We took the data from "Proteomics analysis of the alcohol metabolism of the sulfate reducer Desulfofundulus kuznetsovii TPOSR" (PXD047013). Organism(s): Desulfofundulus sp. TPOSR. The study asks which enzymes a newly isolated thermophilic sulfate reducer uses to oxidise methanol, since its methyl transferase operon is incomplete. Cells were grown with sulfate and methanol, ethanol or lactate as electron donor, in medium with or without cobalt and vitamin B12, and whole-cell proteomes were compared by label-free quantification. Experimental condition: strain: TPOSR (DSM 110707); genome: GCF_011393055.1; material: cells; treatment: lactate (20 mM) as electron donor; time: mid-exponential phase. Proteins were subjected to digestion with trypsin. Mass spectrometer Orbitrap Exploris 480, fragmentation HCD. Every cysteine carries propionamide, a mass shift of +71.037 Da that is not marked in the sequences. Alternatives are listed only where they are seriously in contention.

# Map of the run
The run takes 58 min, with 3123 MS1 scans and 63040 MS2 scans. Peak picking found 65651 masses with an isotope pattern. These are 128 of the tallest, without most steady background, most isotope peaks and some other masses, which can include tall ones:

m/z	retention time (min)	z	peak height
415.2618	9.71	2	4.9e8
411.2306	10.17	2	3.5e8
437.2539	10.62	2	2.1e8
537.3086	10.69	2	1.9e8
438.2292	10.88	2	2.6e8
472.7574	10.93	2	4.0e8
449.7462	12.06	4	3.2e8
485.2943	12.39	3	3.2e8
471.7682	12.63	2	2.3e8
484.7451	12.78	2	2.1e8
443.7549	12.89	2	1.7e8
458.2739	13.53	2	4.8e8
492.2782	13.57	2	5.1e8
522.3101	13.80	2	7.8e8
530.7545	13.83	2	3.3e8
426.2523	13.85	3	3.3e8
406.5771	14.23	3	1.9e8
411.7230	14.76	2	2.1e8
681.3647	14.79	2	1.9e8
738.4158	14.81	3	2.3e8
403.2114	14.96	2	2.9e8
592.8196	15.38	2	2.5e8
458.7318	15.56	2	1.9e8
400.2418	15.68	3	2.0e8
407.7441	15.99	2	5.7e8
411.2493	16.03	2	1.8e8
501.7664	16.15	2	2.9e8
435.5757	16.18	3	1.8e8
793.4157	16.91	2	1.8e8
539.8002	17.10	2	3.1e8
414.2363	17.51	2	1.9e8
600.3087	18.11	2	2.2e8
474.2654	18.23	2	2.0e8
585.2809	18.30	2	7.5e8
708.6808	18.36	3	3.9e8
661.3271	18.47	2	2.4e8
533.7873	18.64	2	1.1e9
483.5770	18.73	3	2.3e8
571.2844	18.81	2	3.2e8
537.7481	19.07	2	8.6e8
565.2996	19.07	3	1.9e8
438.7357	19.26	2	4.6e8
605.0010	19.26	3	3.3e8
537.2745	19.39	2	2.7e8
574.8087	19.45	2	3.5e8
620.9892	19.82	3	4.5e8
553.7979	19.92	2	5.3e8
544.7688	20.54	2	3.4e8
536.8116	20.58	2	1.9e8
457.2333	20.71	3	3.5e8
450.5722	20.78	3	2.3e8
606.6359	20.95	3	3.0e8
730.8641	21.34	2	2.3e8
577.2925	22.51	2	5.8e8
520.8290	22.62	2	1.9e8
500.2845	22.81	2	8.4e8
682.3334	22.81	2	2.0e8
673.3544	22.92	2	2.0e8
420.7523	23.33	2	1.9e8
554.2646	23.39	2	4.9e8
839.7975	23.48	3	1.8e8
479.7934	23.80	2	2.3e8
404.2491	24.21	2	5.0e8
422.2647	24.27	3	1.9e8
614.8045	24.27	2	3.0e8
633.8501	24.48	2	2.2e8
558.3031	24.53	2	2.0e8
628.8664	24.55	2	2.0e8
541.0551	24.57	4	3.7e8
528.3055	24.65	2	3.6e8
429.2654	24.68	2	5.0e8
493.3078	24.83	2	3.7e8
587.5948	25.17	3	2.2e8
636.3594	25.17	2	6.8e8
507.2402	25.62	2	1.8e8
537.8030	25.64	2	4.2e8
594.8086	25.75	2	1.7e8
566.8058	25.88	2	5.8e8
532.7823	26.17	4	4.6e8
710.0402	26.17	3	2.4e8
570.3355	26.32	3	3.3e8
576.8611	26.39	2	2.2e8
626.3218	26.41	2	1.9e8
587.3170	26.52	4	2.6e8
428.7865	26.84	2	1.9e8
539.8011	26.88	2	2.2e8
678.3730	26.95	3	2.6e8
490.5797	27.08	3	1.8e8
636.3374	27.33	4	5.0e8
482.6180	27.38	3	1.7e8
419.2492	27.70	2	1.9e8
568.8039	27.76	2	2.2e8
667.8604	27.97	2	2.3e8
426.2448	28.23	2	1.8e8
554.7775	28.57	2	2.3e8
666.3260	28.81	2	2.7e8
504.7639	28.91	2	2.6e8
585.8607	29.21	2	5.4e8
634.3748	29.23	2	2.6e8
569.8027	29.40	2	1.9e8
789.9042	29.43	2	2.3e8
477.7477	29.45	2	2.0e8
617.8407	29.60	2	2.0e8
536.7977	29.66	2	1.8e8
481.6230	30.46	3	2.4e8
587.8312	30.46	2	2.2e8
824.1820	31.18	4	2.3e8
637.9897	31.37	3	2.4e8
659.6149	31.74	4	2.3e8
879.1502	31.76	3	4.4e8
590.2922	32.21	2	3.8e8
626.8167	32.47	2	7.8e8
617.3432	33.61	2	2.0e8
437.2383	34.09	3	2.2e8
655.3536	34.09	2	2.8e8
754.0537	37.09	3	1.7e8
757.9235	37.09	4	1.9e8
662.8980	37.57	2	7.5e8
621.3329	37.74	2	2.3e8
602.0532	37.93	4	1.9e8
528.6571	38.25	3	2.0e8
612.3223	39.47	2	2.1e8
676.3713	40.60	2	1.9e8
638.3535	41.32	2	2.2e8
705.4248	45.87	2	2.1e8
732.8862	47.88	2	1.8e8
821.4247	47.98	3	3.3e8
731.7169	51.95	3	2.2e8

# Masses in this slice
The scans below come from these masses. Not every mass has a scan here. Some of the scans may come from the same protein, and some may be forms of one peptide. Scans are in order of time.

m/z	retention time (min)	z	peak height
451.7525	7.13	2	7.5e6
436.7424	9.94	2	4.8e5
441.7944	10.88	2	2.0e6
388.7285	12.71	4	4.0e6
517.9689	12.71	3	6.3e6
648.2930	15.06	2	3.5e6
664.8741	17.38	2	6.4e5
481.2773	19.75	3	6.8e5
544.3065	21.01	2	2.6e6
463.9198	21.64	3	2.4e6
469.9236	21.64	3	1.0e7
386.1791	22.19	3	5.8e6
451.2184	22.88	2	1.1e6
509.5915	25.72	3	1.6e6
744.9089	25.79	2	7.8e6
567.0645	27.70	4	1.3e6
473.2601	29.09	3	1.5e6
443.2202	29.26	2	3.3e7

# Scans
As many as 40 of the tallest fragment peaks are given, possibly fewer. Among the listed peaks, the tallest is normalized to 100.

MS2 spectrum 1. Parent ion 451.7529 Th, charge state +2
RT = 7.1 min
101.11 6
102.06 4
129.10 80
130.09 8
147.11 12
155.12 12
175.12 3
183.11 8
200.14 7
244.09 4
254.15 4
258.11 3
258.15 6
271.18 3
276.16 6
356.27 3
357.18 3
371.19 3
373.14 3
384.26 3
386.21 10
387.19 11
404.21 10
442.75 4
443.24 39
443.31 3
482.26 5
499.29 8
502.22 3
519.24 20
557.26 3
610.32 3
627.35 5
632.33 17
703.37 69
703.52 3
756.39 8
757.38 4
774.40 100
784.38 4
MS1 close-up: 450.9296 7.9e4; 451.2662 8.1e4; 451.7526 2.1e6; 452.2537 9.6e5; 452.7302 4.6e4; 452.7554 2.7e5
Assignments: y1 at 147.11; y2 at 276.16; y3 at 404.21; y4 at 519.24; y5 at 632.33; y6 at 703.37; y7 at 774.40; b2 at 200.14; b3 at 271.18; b4 at 384.26; b5 at 499.29; b6 at 627.35; b7 at 756.39; y1-H2O at 129.10; y1-NH3 at 130.09; y2-H2O at 258.15; y3-H2O at 386.21; y3-NH3 at 387.19; y4-NH3 at 502.22; b2-NH3 at 183.11; b3-NH3 at 254.15; b5-NH3 at 482.26; b6-NH3 at 610.32; a1 at 101.11; a4 at 356.27; precursor-H2O(2+) at 442.75; precursor-NH3(2+) at 443.24; internal DQ at 244.09; internal QE at 258.11; internal IDQ at 357.18; internal AAID at 371.19; internal DQE at 373.14; imm. E at 102.06
Sequences that fit:
  KAAIDQEK 0.99
Protein: Ferredoxin (SAMN02745219_02238, A0A1M6I7X9, Desulfofundulus thermosubterraneus)

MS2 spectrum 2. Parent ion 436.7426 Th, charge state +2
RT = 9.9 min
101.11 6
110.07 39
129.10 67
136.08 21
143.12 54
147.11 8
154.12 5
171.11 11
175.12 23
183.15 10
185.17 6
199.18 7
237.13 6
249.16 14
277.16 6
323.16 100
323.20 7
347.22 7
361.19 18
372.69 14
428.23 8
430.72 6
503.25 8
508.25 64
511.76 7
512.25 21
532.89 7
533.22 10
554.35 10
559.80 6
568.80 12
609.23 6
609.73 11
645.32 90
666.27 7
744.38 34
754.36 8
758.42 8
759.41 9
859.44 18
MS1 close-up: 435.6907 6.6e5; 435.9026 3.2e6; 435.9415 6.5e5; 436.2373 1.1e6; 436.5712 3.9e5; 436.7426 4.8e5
Assignments: y1 at 175.12; y3 at 361.19; y4 at 508.25; y5 at 645.32; y5(2+) at 323.16; y6 at 744.38; y6(2+) at 372.69; b3-H2O at 347.22; a1 at 101.11; precursor-NH3(2+) at 428.23; internal VH at 237.13; imm. H at 110.07
Sequences that fit:
  KVHFGER 0.99
Protein: Ferredoxin (SAMN02745219_02238, A0A1M6I7X9, Desulfofundulus thermosubterraneus)

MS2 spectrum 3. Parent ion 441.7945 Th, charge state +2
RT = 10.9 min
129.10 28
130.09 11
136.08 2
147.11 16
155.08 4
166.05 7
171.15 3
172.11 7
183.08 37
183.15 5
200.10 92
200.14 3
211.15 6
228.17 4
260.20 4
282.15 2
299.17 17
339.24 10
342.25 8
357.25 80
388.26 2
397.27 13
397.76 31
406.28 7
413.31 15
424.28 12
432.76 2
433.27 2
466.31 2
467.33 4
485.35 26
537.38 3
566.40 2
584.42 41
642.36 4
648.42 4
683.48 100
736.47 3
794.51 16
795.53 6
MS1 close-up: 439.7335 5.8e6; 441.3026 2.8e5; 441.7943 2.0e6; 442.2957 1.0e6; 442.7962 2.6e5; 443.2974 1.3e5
Assignments: y1 at 147.11; y2 at 260.20; y3 at 357.25; y4 at 485.35; y5 at 584.42; y6 at 683.48; y6(2+) at 342.25; y7(2+) at 406.28; b2 at 200.10; b3 at 299.17; b7 at 736.47; y1-H2O at 129.10; y1-NH3 at 130.09; y3-H2O at 339.24; y4-H2O at 467.33; y7-NH3 at 794.51; y7-NH3(2+) at 397.76; b2-NH3 at 183.08; b3-NH3 at 282.15; a2 at 172.11; internal PL-CO at 183.15; internal PL at 211.15; internal VK at 228.17
Sequences that fit:
  AQVVKPLK 0.99
Protein: Heterodisulfide reductase subunit B (SAMN02745219_00921, A0A1M6DIG8, Desulfofundulus thermosubterraneus)

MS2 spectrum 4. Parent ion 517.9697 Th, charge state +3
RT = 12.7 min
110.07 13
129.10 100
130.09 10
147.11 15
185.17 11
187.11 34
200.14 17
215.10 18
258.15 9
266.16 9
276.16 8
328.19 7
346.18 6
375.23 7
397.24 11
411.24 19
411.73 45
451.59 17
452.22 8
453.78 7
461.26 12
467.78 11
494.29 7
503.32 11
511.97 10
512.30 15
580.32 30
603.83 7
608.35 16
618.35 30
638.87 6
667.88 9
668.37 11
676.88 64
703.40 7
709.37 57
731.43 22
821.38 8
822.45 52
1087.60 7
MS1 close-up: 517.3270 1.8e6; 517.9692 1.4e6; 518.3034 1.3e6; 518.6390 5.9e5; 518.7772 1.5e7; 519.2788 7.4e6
Assignments: y1 at 147.11; y2 at 276.16; y3 at 375.23; y4 at 503.32; y5 at 618.35; y6 at 731.43; y9 at 1087.60; y10(2+) at 608.35; y11(2+) at 676.88; y11(3+) at 451.59; y12(3+) at 494.29; b2 at 200.14; b7(2+) at 411.24; b8(2+) at 467.78; b11(2+) at 638.87; b12(2+) at 703.40; y1-H2O at 129.10; y1-NH3 at 130.09; y2-H2O at 258.15; y11-H2O(2+) at 667.88; y11-NH3(2+) at 668.37; b6-NH3(2+) at 346.18; precursor-H2O(3+) at 511.97; precursor-NH3(3+) at 512.30; internal KH at 266.16; imm. H at 110.07
Sequences that fit:
  AKHKENLLDKVEK 0.99
Protein: Ferredoxin (SAMN02745219_02238, A0A1M6I7X9, Desulfofundulus thermosubterraneus)

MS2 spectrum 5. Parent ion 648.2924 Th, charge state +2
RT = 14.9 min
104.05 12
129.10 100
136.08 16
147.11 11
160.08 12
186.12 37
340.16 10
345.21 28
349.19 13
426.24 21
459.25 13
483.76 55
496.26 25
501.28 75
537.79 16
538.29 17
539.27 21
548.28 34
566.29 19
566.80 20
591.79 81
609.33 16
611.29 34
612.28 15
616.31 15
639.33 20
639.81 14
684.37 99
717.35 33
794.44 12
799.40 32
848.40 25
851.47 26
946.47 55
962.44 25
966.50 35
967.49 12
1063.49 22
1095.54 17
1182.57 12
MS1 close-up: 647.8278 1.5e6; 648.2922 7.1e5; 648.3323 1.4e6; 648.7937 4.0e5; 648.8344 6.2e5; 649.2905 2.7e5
Assignments: y4 at 501.28; y5 at 616.31; y6 at 717.35; y7 at 848.40; y8 at 962.44; y9 at 1063.49; imm. M at 104.05
Sequences that fit:
  MTTNMTDPTQR 0.99
Protein: YidC/Oxa1 family membrane protein insertase (SAMN02745219_00795, A0A1M6D253, Desulfofundulus thermosubterraneus)
Further peaks fit a co-eluting peptide: FGKYDPQNPTK, 2+, precursor 647.83. Ions: y1 at 147.11; y3 at 345.21; b4 at 496.26; b5 at 611.29; y6 at 684.37; y7 at 799.40

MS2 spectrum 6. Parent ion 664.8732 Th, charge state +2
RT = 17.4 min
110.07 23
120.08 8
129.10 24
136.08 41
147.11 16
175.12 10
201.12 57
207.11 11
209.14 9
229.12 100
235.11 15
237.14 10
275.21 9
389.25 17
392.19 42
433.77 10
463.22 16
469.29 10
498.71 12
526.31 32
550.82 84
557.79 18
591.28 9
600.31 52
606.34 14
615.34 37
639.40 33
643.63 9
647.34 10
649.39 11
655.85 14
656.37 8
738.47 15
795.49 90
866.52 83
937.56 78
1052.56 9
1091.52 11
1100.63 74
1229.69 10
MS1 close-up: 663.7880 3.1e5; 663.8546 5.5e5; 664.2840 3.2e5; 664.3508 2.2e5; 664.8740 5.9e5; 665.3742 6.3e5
Assignments: y1 at 147.11; y2 at 275.21; y3 at 389.25; y4 at 526.31; y5 at 639.40; y6 at 738.47; y7 at 795.49; y8 at 866.52; y8(2+) at 433.77; y9 at 937.56; y9(2+) at 469.29; y10 at 1100.63; y10(2+) at 550.82; y11 at 1229.69; y11(2+) at 615.34; b2 at 229.12; b3 at 392.19; b4 at 463.22; b6 at 591.28; y1-H2O at 129.10; y11-H2O(2+) at 606.34; a2 at 201.12; precursor-NH3(2+) at 656.37; internal YA-CO at 207.11; internal YA at 235.11; imm. H at 110.07; imm. Y at 136.08
Sequences that fit:
  VEYAAGVLHNKK 0.99
Protein: Ferredoxin (SAMN02745219_02238, A0A1M6I7X9, Desulfofundulus thermosubterraneus)

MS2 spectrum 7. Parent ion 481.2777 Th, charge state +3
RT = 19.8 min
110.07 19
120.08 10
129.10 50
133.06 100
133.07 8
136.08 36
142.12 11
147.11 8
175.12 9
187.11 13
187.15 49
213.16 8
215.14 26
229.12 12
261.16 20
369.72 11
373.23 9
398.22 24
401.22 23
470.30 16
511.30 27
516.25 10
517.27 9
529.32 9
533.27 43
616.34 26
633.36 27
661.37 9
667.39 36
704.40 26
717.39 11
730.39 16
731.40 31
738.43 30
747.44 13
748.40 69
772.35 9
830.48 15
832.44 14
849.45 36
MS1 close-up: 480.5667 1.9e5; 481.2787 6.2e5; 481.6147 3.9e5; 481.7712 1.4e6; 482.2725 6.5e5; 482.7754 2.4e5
Assignments: y1 at 147.11; y2 at 261.16; y3 at 398.22; y4 at 511.30; y6 at 667.39; y7 at 738.43; y7(2+) at 369.72; b4 at 470.30; b5 at 633.36; b6 at 704.40; y1-H2O at 129.10; b5-NH3 at 616.34; imm. H at 110.07; imm. Y at 136.08
Sequences that fit:
  KIVEYAAGVLHNK 0.99
Protein: Ferredoxin (SAMN02745219_02238, A0A1M6I7X9, Desulfofundulus thermosubterraneus)

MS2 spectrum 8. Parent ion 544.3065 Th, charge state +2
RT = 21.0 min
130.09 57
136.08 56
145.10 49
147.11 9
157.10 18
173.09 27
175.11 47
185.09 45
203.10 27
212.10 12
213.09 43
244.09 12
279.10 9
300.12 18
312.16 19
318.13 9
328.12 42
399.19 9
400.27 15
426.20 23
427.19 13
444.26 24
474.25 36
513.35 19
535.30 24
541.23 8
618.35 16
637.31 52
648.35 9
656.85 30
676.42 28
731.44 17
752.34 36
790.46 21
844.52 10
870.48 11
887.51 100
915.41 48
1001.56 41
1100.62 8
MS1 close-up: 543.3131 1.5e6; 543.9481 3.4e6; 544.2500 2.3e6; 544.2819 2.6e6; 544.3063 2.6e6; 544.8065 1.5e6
Compared with scan 4, this peptide measures about 464.29 Da lighter. The peaks in common include that scan's y1, y5 and y6.
Assignments: y1 at 147.11; y5 at 618.35; y6 at 731.44; y7 at 844.52; b2 at 244.09; y1-NH3 at 130.09; precursor-H2O(2+) at 535.30
Sequences that fit:
  ENLLDKVEK 0.90
Protein: Ferredoxin (SAMN02745219_02238, A0A1M6I7X9, Desulfofundulus thermosubterraneus)

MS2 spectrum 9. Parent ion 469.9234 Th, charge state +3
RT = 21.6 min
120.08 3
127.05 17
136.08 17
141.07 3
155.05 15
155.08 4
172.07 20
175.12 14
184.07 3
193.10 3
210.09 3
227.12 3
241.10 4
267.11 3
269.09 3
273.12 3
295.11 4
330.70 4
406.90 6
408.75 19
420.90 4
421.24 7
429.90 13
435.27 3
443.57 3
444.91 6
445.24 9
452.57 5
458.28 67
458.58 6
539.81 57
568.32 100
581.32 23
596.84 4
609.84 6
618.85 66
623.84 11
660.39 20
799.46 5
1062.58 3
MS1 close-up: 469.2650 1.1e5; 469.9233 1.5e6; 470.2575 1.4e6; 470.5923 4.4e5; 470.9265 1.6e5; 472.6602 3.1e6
Assignments: y1 at 175.12; y3 at 435.27; y5 at 660.39; y5(2+) at 330.70; y6(2+) at 408.75; y7(2+) at 458.28; y8(2+) at 539.81; y9(2+) at 568.32; y10(2+) at 618.85; b2 at 172.07; b3 at 273.12; y6-NH3 at 799.46; y10-H2O(2+) at 609.84; b2-NH3 at 155.05; imm. F at 120.08; imm. Y at 136.08
Sequences that fit:
  GNTGYVRPQFIR 0.99
Protein: Ferredoxin (SAMN02745219_02238, A0A1M6I7X9, Desulfofundulus thermosubterraneus)

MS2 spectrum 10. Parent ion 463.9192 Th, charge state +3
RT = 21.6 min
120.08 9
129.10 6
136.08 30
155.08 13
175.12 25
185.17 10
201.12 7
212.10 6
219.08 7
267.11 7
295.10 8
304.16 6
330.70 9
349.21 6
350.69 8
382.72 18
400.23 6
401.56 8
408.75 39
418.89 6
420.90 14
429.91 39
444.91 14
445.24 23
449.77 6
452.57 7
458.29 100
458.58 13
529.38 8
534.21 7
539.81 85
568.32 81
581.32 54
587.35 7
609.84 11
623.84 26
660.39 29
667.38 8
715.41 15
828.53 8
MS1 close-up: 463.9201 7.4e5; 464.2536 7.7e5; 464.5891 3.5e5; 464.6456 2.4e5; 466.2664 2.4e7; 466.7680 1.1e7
Against scan 9, this peptide measures about 18.01 Da lighter. The peaks in common include that scan's y1, y5, y5(2+), y6(2+), y7(2+), y8(2+) and y9(2+). Moved by the same mass, divided by the ion's charge: scan 9's y10(2+) to 609.84.
Assignments: y1 at 175.12; y5 at 660.39; y5(2+) at 330.70; y6(2+) at 408.75; y7(2+) at 458.29; y8(2+) at 539.81; y9(2+) at 568.32; y10(2+) at 609.84; y11(3+) at 444.91; y6-NH3(2+) at 400.23; y7-NH3(2+) at 449.77; b4-NH3 at 295.10; imm. F at 120.08; imm. Y at 136.08
Sequences that fit:
  GNT[Dehydrated]GYVRPQFIR 0.90
Protein: Ferredoxin (SAMN02745219_02238, A0A1M6I7X9, Desulfofundulus thermosubterraneus)

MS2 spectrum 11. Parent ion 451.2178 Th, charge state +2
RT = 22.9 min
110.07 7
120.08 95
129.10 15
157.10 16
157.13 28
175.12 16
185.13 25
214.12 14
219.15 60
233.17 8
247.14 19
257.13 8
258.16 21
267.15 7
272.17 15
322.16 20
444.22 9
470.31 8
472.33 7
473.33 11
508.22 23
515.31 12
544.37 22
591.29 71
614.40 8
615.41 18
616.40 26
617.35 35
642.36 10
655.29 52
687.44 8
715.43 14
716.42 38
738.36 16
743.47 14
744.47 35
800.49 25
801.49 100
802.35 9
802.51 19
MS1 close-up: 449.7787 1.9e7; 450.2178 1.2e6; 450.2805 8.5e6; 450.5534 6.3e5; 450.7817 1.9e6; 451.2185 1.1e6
Assignments: y1 at 175.12; y2 at 322.16; y4 at 508.22; y5 at 655.29; b2 at 247.14; y2-CH4SO at 258.16; y4-CH4SO at 444.22; y5-CH4SO at 591.29; y6-CH4SO at 738.36; a2 at 219.15; imm. F at 120.08
Sequences that fit:
  VFFADM[Oxidation]R 0.99
Protein: Ferredoxin (SAMN02745219_02238, A0A1M6I7X9, Desulfofundulus thermosubterraneus)

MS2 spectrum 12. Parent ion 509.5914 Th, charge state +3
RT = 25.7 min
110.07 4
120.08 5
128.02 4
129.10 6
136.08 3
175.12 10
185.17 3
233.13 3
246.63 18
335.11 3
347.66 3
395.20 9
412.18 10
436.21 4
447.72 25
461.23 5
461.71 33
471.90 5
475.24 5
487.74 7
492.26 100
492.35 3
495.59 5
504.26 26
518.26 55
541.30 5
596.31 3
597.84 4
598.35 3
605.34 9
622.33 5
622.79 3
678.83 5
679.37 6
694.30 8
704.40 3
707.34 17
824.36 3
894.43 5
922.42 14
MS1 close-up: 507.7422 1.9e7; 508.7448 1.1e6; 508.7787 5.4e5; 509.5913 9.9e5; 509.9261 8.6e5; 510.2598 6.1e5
Assignments: y1 at 175.12; y3 at 395.20; y4 at 492.26; y4(2+) at 246.63; y5 at 605.34; y11(2+) at 678.83; y12(2+) at 707.34; y12(3+) at 471.90; b6 at 694.30; b6(2+) at 347.66; b7(2+) at 412.18; b8 at 922.42; b8(2+) at 461.71; b9(2+) at 518.26; y4-NH3 at 475.24; a8 at 894.43; imm. Y at 136.08
Sequences that fit:
  LGLEKDEVIPYGR + a calcium ion in place of two protons (+37.947 Da) (site open) 0.90
Protein: a variant or close relative of Formate--tetrahydrofolate ligase (fhs, A0A1M6DXT7, Desulfofundulus thermosubterraneus)

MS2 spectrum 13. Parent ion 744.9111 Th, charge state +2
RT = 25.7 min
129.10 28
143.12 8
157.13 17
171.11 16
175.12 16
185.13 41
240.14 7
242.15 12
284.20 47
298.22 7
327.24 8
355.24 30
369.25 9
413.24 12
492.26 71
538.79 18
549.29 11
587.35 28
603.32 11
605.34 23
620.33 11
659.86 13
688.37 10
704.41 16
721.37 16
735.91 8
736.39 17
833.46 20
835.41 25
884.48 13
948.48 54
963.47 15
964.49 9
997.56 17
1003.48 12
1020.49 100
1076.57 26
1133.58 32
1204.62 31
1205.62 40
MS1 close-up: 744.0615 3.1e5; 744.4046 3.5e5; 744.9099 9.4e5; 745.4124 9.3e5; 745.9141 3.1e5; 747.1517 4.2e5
Relative to scan 12, this peptide measures about 37.94 Da lighter. The peaks in common include that scan's y1, y4 and y5. Shifted by that mass, divided by the ion's charge: scan 12's b8 to 884.48, y11(2+) to 659.86, y12(2+) to 688.37.
Assignments: y1 at 175.12; y4 at 492.26; y5 at 605.34; y6 at 704.41; y7 at 833.46; y8 at 948.48; y9 at 1076.57; y9(2+) at 538.79; y10 at 1205.62; y10(2+) at 603.32; y11(2+) at 659.86; y12(2+) at 688.37; b2 at 171.11; b3 at 284.20; b4 at 413.24; b8 at 884.48; b9 at 997.56; b11-H2O(2+) at 620.33; a2 at 143.12; precursor-H2O(2+) at 735.91; precursor-NH3(2+) at 736.39
Sequences that fit:
  LGLEKDEVIPYGR 0.99
Protein: a variant or close relative of Formate--tetrahydrofolate ligase (fhs, A0A1M6DXT7, Desulfofundulus thermosubterraneus)
Further peaks fit a co-eluting peptide: IAVALGQNTAGMSVR, 2+, precursor 744.41. Ions: b2 at 185.13; b4 at 355.24; y5 at 549.29; y7 at 721.37; y8 at 835.41; y9 at 963.47; y10 at 1020.49; y11 at 1133.58; y12 at 1204.62

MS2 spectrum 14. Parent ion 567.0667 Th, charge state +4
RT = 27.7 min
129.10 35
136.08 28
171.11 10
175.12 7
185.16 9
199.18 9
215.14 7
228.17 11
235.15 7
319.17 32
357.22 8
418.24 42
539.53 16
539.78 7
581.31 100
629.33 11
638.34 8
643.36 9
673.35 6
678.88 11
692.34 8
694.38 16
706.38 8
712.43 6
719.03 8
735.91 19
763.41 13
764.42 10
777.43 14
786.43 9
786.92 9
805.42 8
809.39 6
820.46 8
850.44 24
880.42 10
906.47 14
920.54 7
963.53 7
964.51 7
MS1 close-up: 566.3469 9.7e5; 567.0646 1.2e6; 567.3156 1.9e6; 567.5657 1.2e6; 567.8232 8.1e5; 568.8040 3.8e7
Assignments: y1 at 175.12; y3 at 319.17; y4 at 418.24; y5 at 581.31; y6 at 694.38; b2 at 228.17; b3 at 357.22; b7 at 712.43; b12(2+) at 643.36; b13(2+) at 678.88; b14(2+) at 735.91; b15(2+) at 786.43; y7-H2O at 777.43; internal LG at 171.11; internal LT at 215.14; imm. Y at 136.08
Sequences that fit:
  VKELGGKPFLTDANTLYVGSR 0.99
Protein: Ferredoxin (SAMN02745219_02238, A0A1M6I7X9, Desulfofundulus thermosubterraneus)

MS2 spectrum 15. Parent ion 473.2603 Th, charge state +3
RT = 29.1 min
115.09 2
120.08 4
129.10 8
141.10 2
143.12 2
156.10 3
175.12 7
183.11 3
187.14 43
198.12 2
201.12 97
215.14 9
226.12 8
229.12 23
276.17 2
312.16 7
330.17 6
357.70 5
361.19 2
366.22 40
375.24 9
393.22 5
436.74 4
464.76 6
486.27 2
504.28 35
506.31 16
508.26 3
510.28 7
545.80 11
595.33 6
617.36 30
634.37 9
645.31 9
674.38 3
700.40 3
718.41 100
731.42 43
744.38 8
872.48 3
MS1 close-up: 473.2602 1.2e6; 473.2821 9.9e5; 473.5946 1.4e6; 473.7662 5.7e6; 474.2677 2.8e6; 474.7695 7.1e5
Against scan 2, this peptide measures about 545.29 Da heavier. Shared peaks include that scan's y1, y3, y4, y5 and y6.
Assignments: y1 at 175.12; y3 at 361.19; y4 at 508.26; y5 at 645.31; y6 at 744.38; y7 at 872.48; y7(2+) at 436.74; y8(2+) at 510.28; y9(2+) at 545.80; y10(2+) at 595.33; b2 at 229.12; a2 at 201.12; imm. F at 120.08
Sequences that fit:
  DLVAFKVHFGER 0.99
Protein: a variant or close relative of Ferredoxin (SAMN02745219_02238, A0A1M6I7X9, Desulfofundulus thermosubterraneus)
Further peaks fit a co-eluting peptide: TIPQLFAR, 2+, precursor 473.28. Ions: b2 at 215.14; y3 at 393.22; y4 at 506.31; y5 at 634.37; y6 at 731.42

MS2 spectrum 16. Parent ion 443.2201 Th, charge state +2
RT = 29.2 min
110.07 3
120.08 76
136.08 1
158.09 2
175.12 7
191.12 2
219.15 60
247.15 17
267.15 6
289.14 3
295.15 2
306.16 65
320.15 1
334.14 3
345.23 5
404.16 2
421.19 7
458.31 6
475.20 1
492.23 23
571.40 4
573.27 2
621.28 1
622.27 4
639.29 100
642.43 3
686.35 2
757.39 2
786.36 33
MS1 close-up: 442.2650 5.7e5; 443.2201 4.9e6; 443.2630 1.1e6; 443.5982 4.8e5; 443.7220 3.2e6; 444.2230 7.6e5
Relative to scan 11, the neutral mass is about 16.00 Da lighter. Recurring here: that scan's b2 and y1. Moved by the same mass: scan 11's y2 to 306.16, y4 to 492.23, y5 to 639.29.
Assignments: y1 at 175.12; y2 at 306.16; y3 at 421.19; y4 at 492.23; y5 at 639.29; y5(2+) at 320.15; y6 at 786.36; b2 at 247.15; y1-NH3 at 158.09; y2-NH3 at 289.14; y3-NH3 at 404.16; y4-NH3 at 475.20; y5-H2O at 621.28; y5-NH3 at 622.27; a2 at 219.15; internal FF-CO at 267.15; internal FF at 295.15; internal FAD at 334.14; imm. F at 120.08
Sequences that fit:
  VFFADMR 0.99
Protein: Ferredoxin (SAMN02745219_02238, A0A1M6I7X9, Desulfofundulus thermosubterraneus)
Further peaks fit a co-eluting peptide: NKGTDGLALIGIR, 3+, precursor 443.26. Ions: y3 at 345.23; y4 at 458.31; y5 at 571.40; b6 at 573.27; y6 at 642.43; b7 at 686.35; b8 at 757.39

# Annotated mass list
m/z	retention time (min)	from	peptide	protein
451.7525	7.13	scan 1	KAAIDQEK	Ferredoxin (A0A1M6I7X9)
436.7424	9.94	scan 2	KVHFGER	Ferredoxin (A0A1M6I7X9)
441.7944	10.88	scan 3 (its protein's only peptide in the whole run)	AQVVKPLK	Heterodisulfide reductase subunit B (A0A1M6DIG8) (rests on one peptide)
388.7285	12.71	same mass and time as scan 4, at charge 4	AKHKENLLDKVEK	Ferredoxin (A0A1M6I7X9)
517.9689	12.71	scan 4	AKHKENLLDKVEK	Ferredoxin (A0A1M6I7X9)
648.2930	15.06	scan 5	MTTNMTDPTQR	YidC/Oxa1 family membrane protein insertase (A0A1M6D253)
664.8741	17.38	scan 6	VEYAAGVLHNKK	Ferredoxin (A0A1M6I7X9)
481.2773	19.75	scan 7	KIVEYAAGVLHNK	Ferredoxin (A0A1M6I7X9)
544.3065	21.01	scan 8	ENLLDKVEK	Ferredoxin (A0A1M6I7X9)
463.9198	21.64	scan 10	GNT[Dehydrated]GYVRPQFIR	Ferredoxin (A0A1M6I7X9)
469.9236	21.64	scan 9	GNTGYVRPQFIR	Ferredoxin (A0A1M6I7X9)
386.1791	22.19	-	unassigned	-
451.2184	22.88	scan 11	VFFADM[Oxidation]R	Ferredoxin (A0A1M6I7X9)
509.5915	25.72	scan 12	LGLEKDEVIPYGR with a calcium ion in place of two protons (+37.947 Da) (unlocalised)	a variant or close relative of fhs
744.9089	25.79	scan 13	LGLEKDEVIPYGR	a variant or close relative of fhs
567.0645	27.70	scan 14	VKELGGKPFLTDANTLYVGSR	Ferredoxin (A0A1M6I7X9)
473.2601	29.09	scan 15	DLVAFKVHFGER	a variant or close relative of Ferredoxin (A0A1M6I7X9)
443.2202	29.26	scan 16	VFFADMR	Ferredoxin (A0A1M6I7X9)

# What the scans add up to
- Scans 1, 2, 4, 6, 7, 8, 9, 10, 11, 14, 15 and 16: 10 peptides of Ferredoxin (SAMN02745219_02238, A0A1M6I7X9, Desulfofundulus thermosubterraneus) or of its close relatives.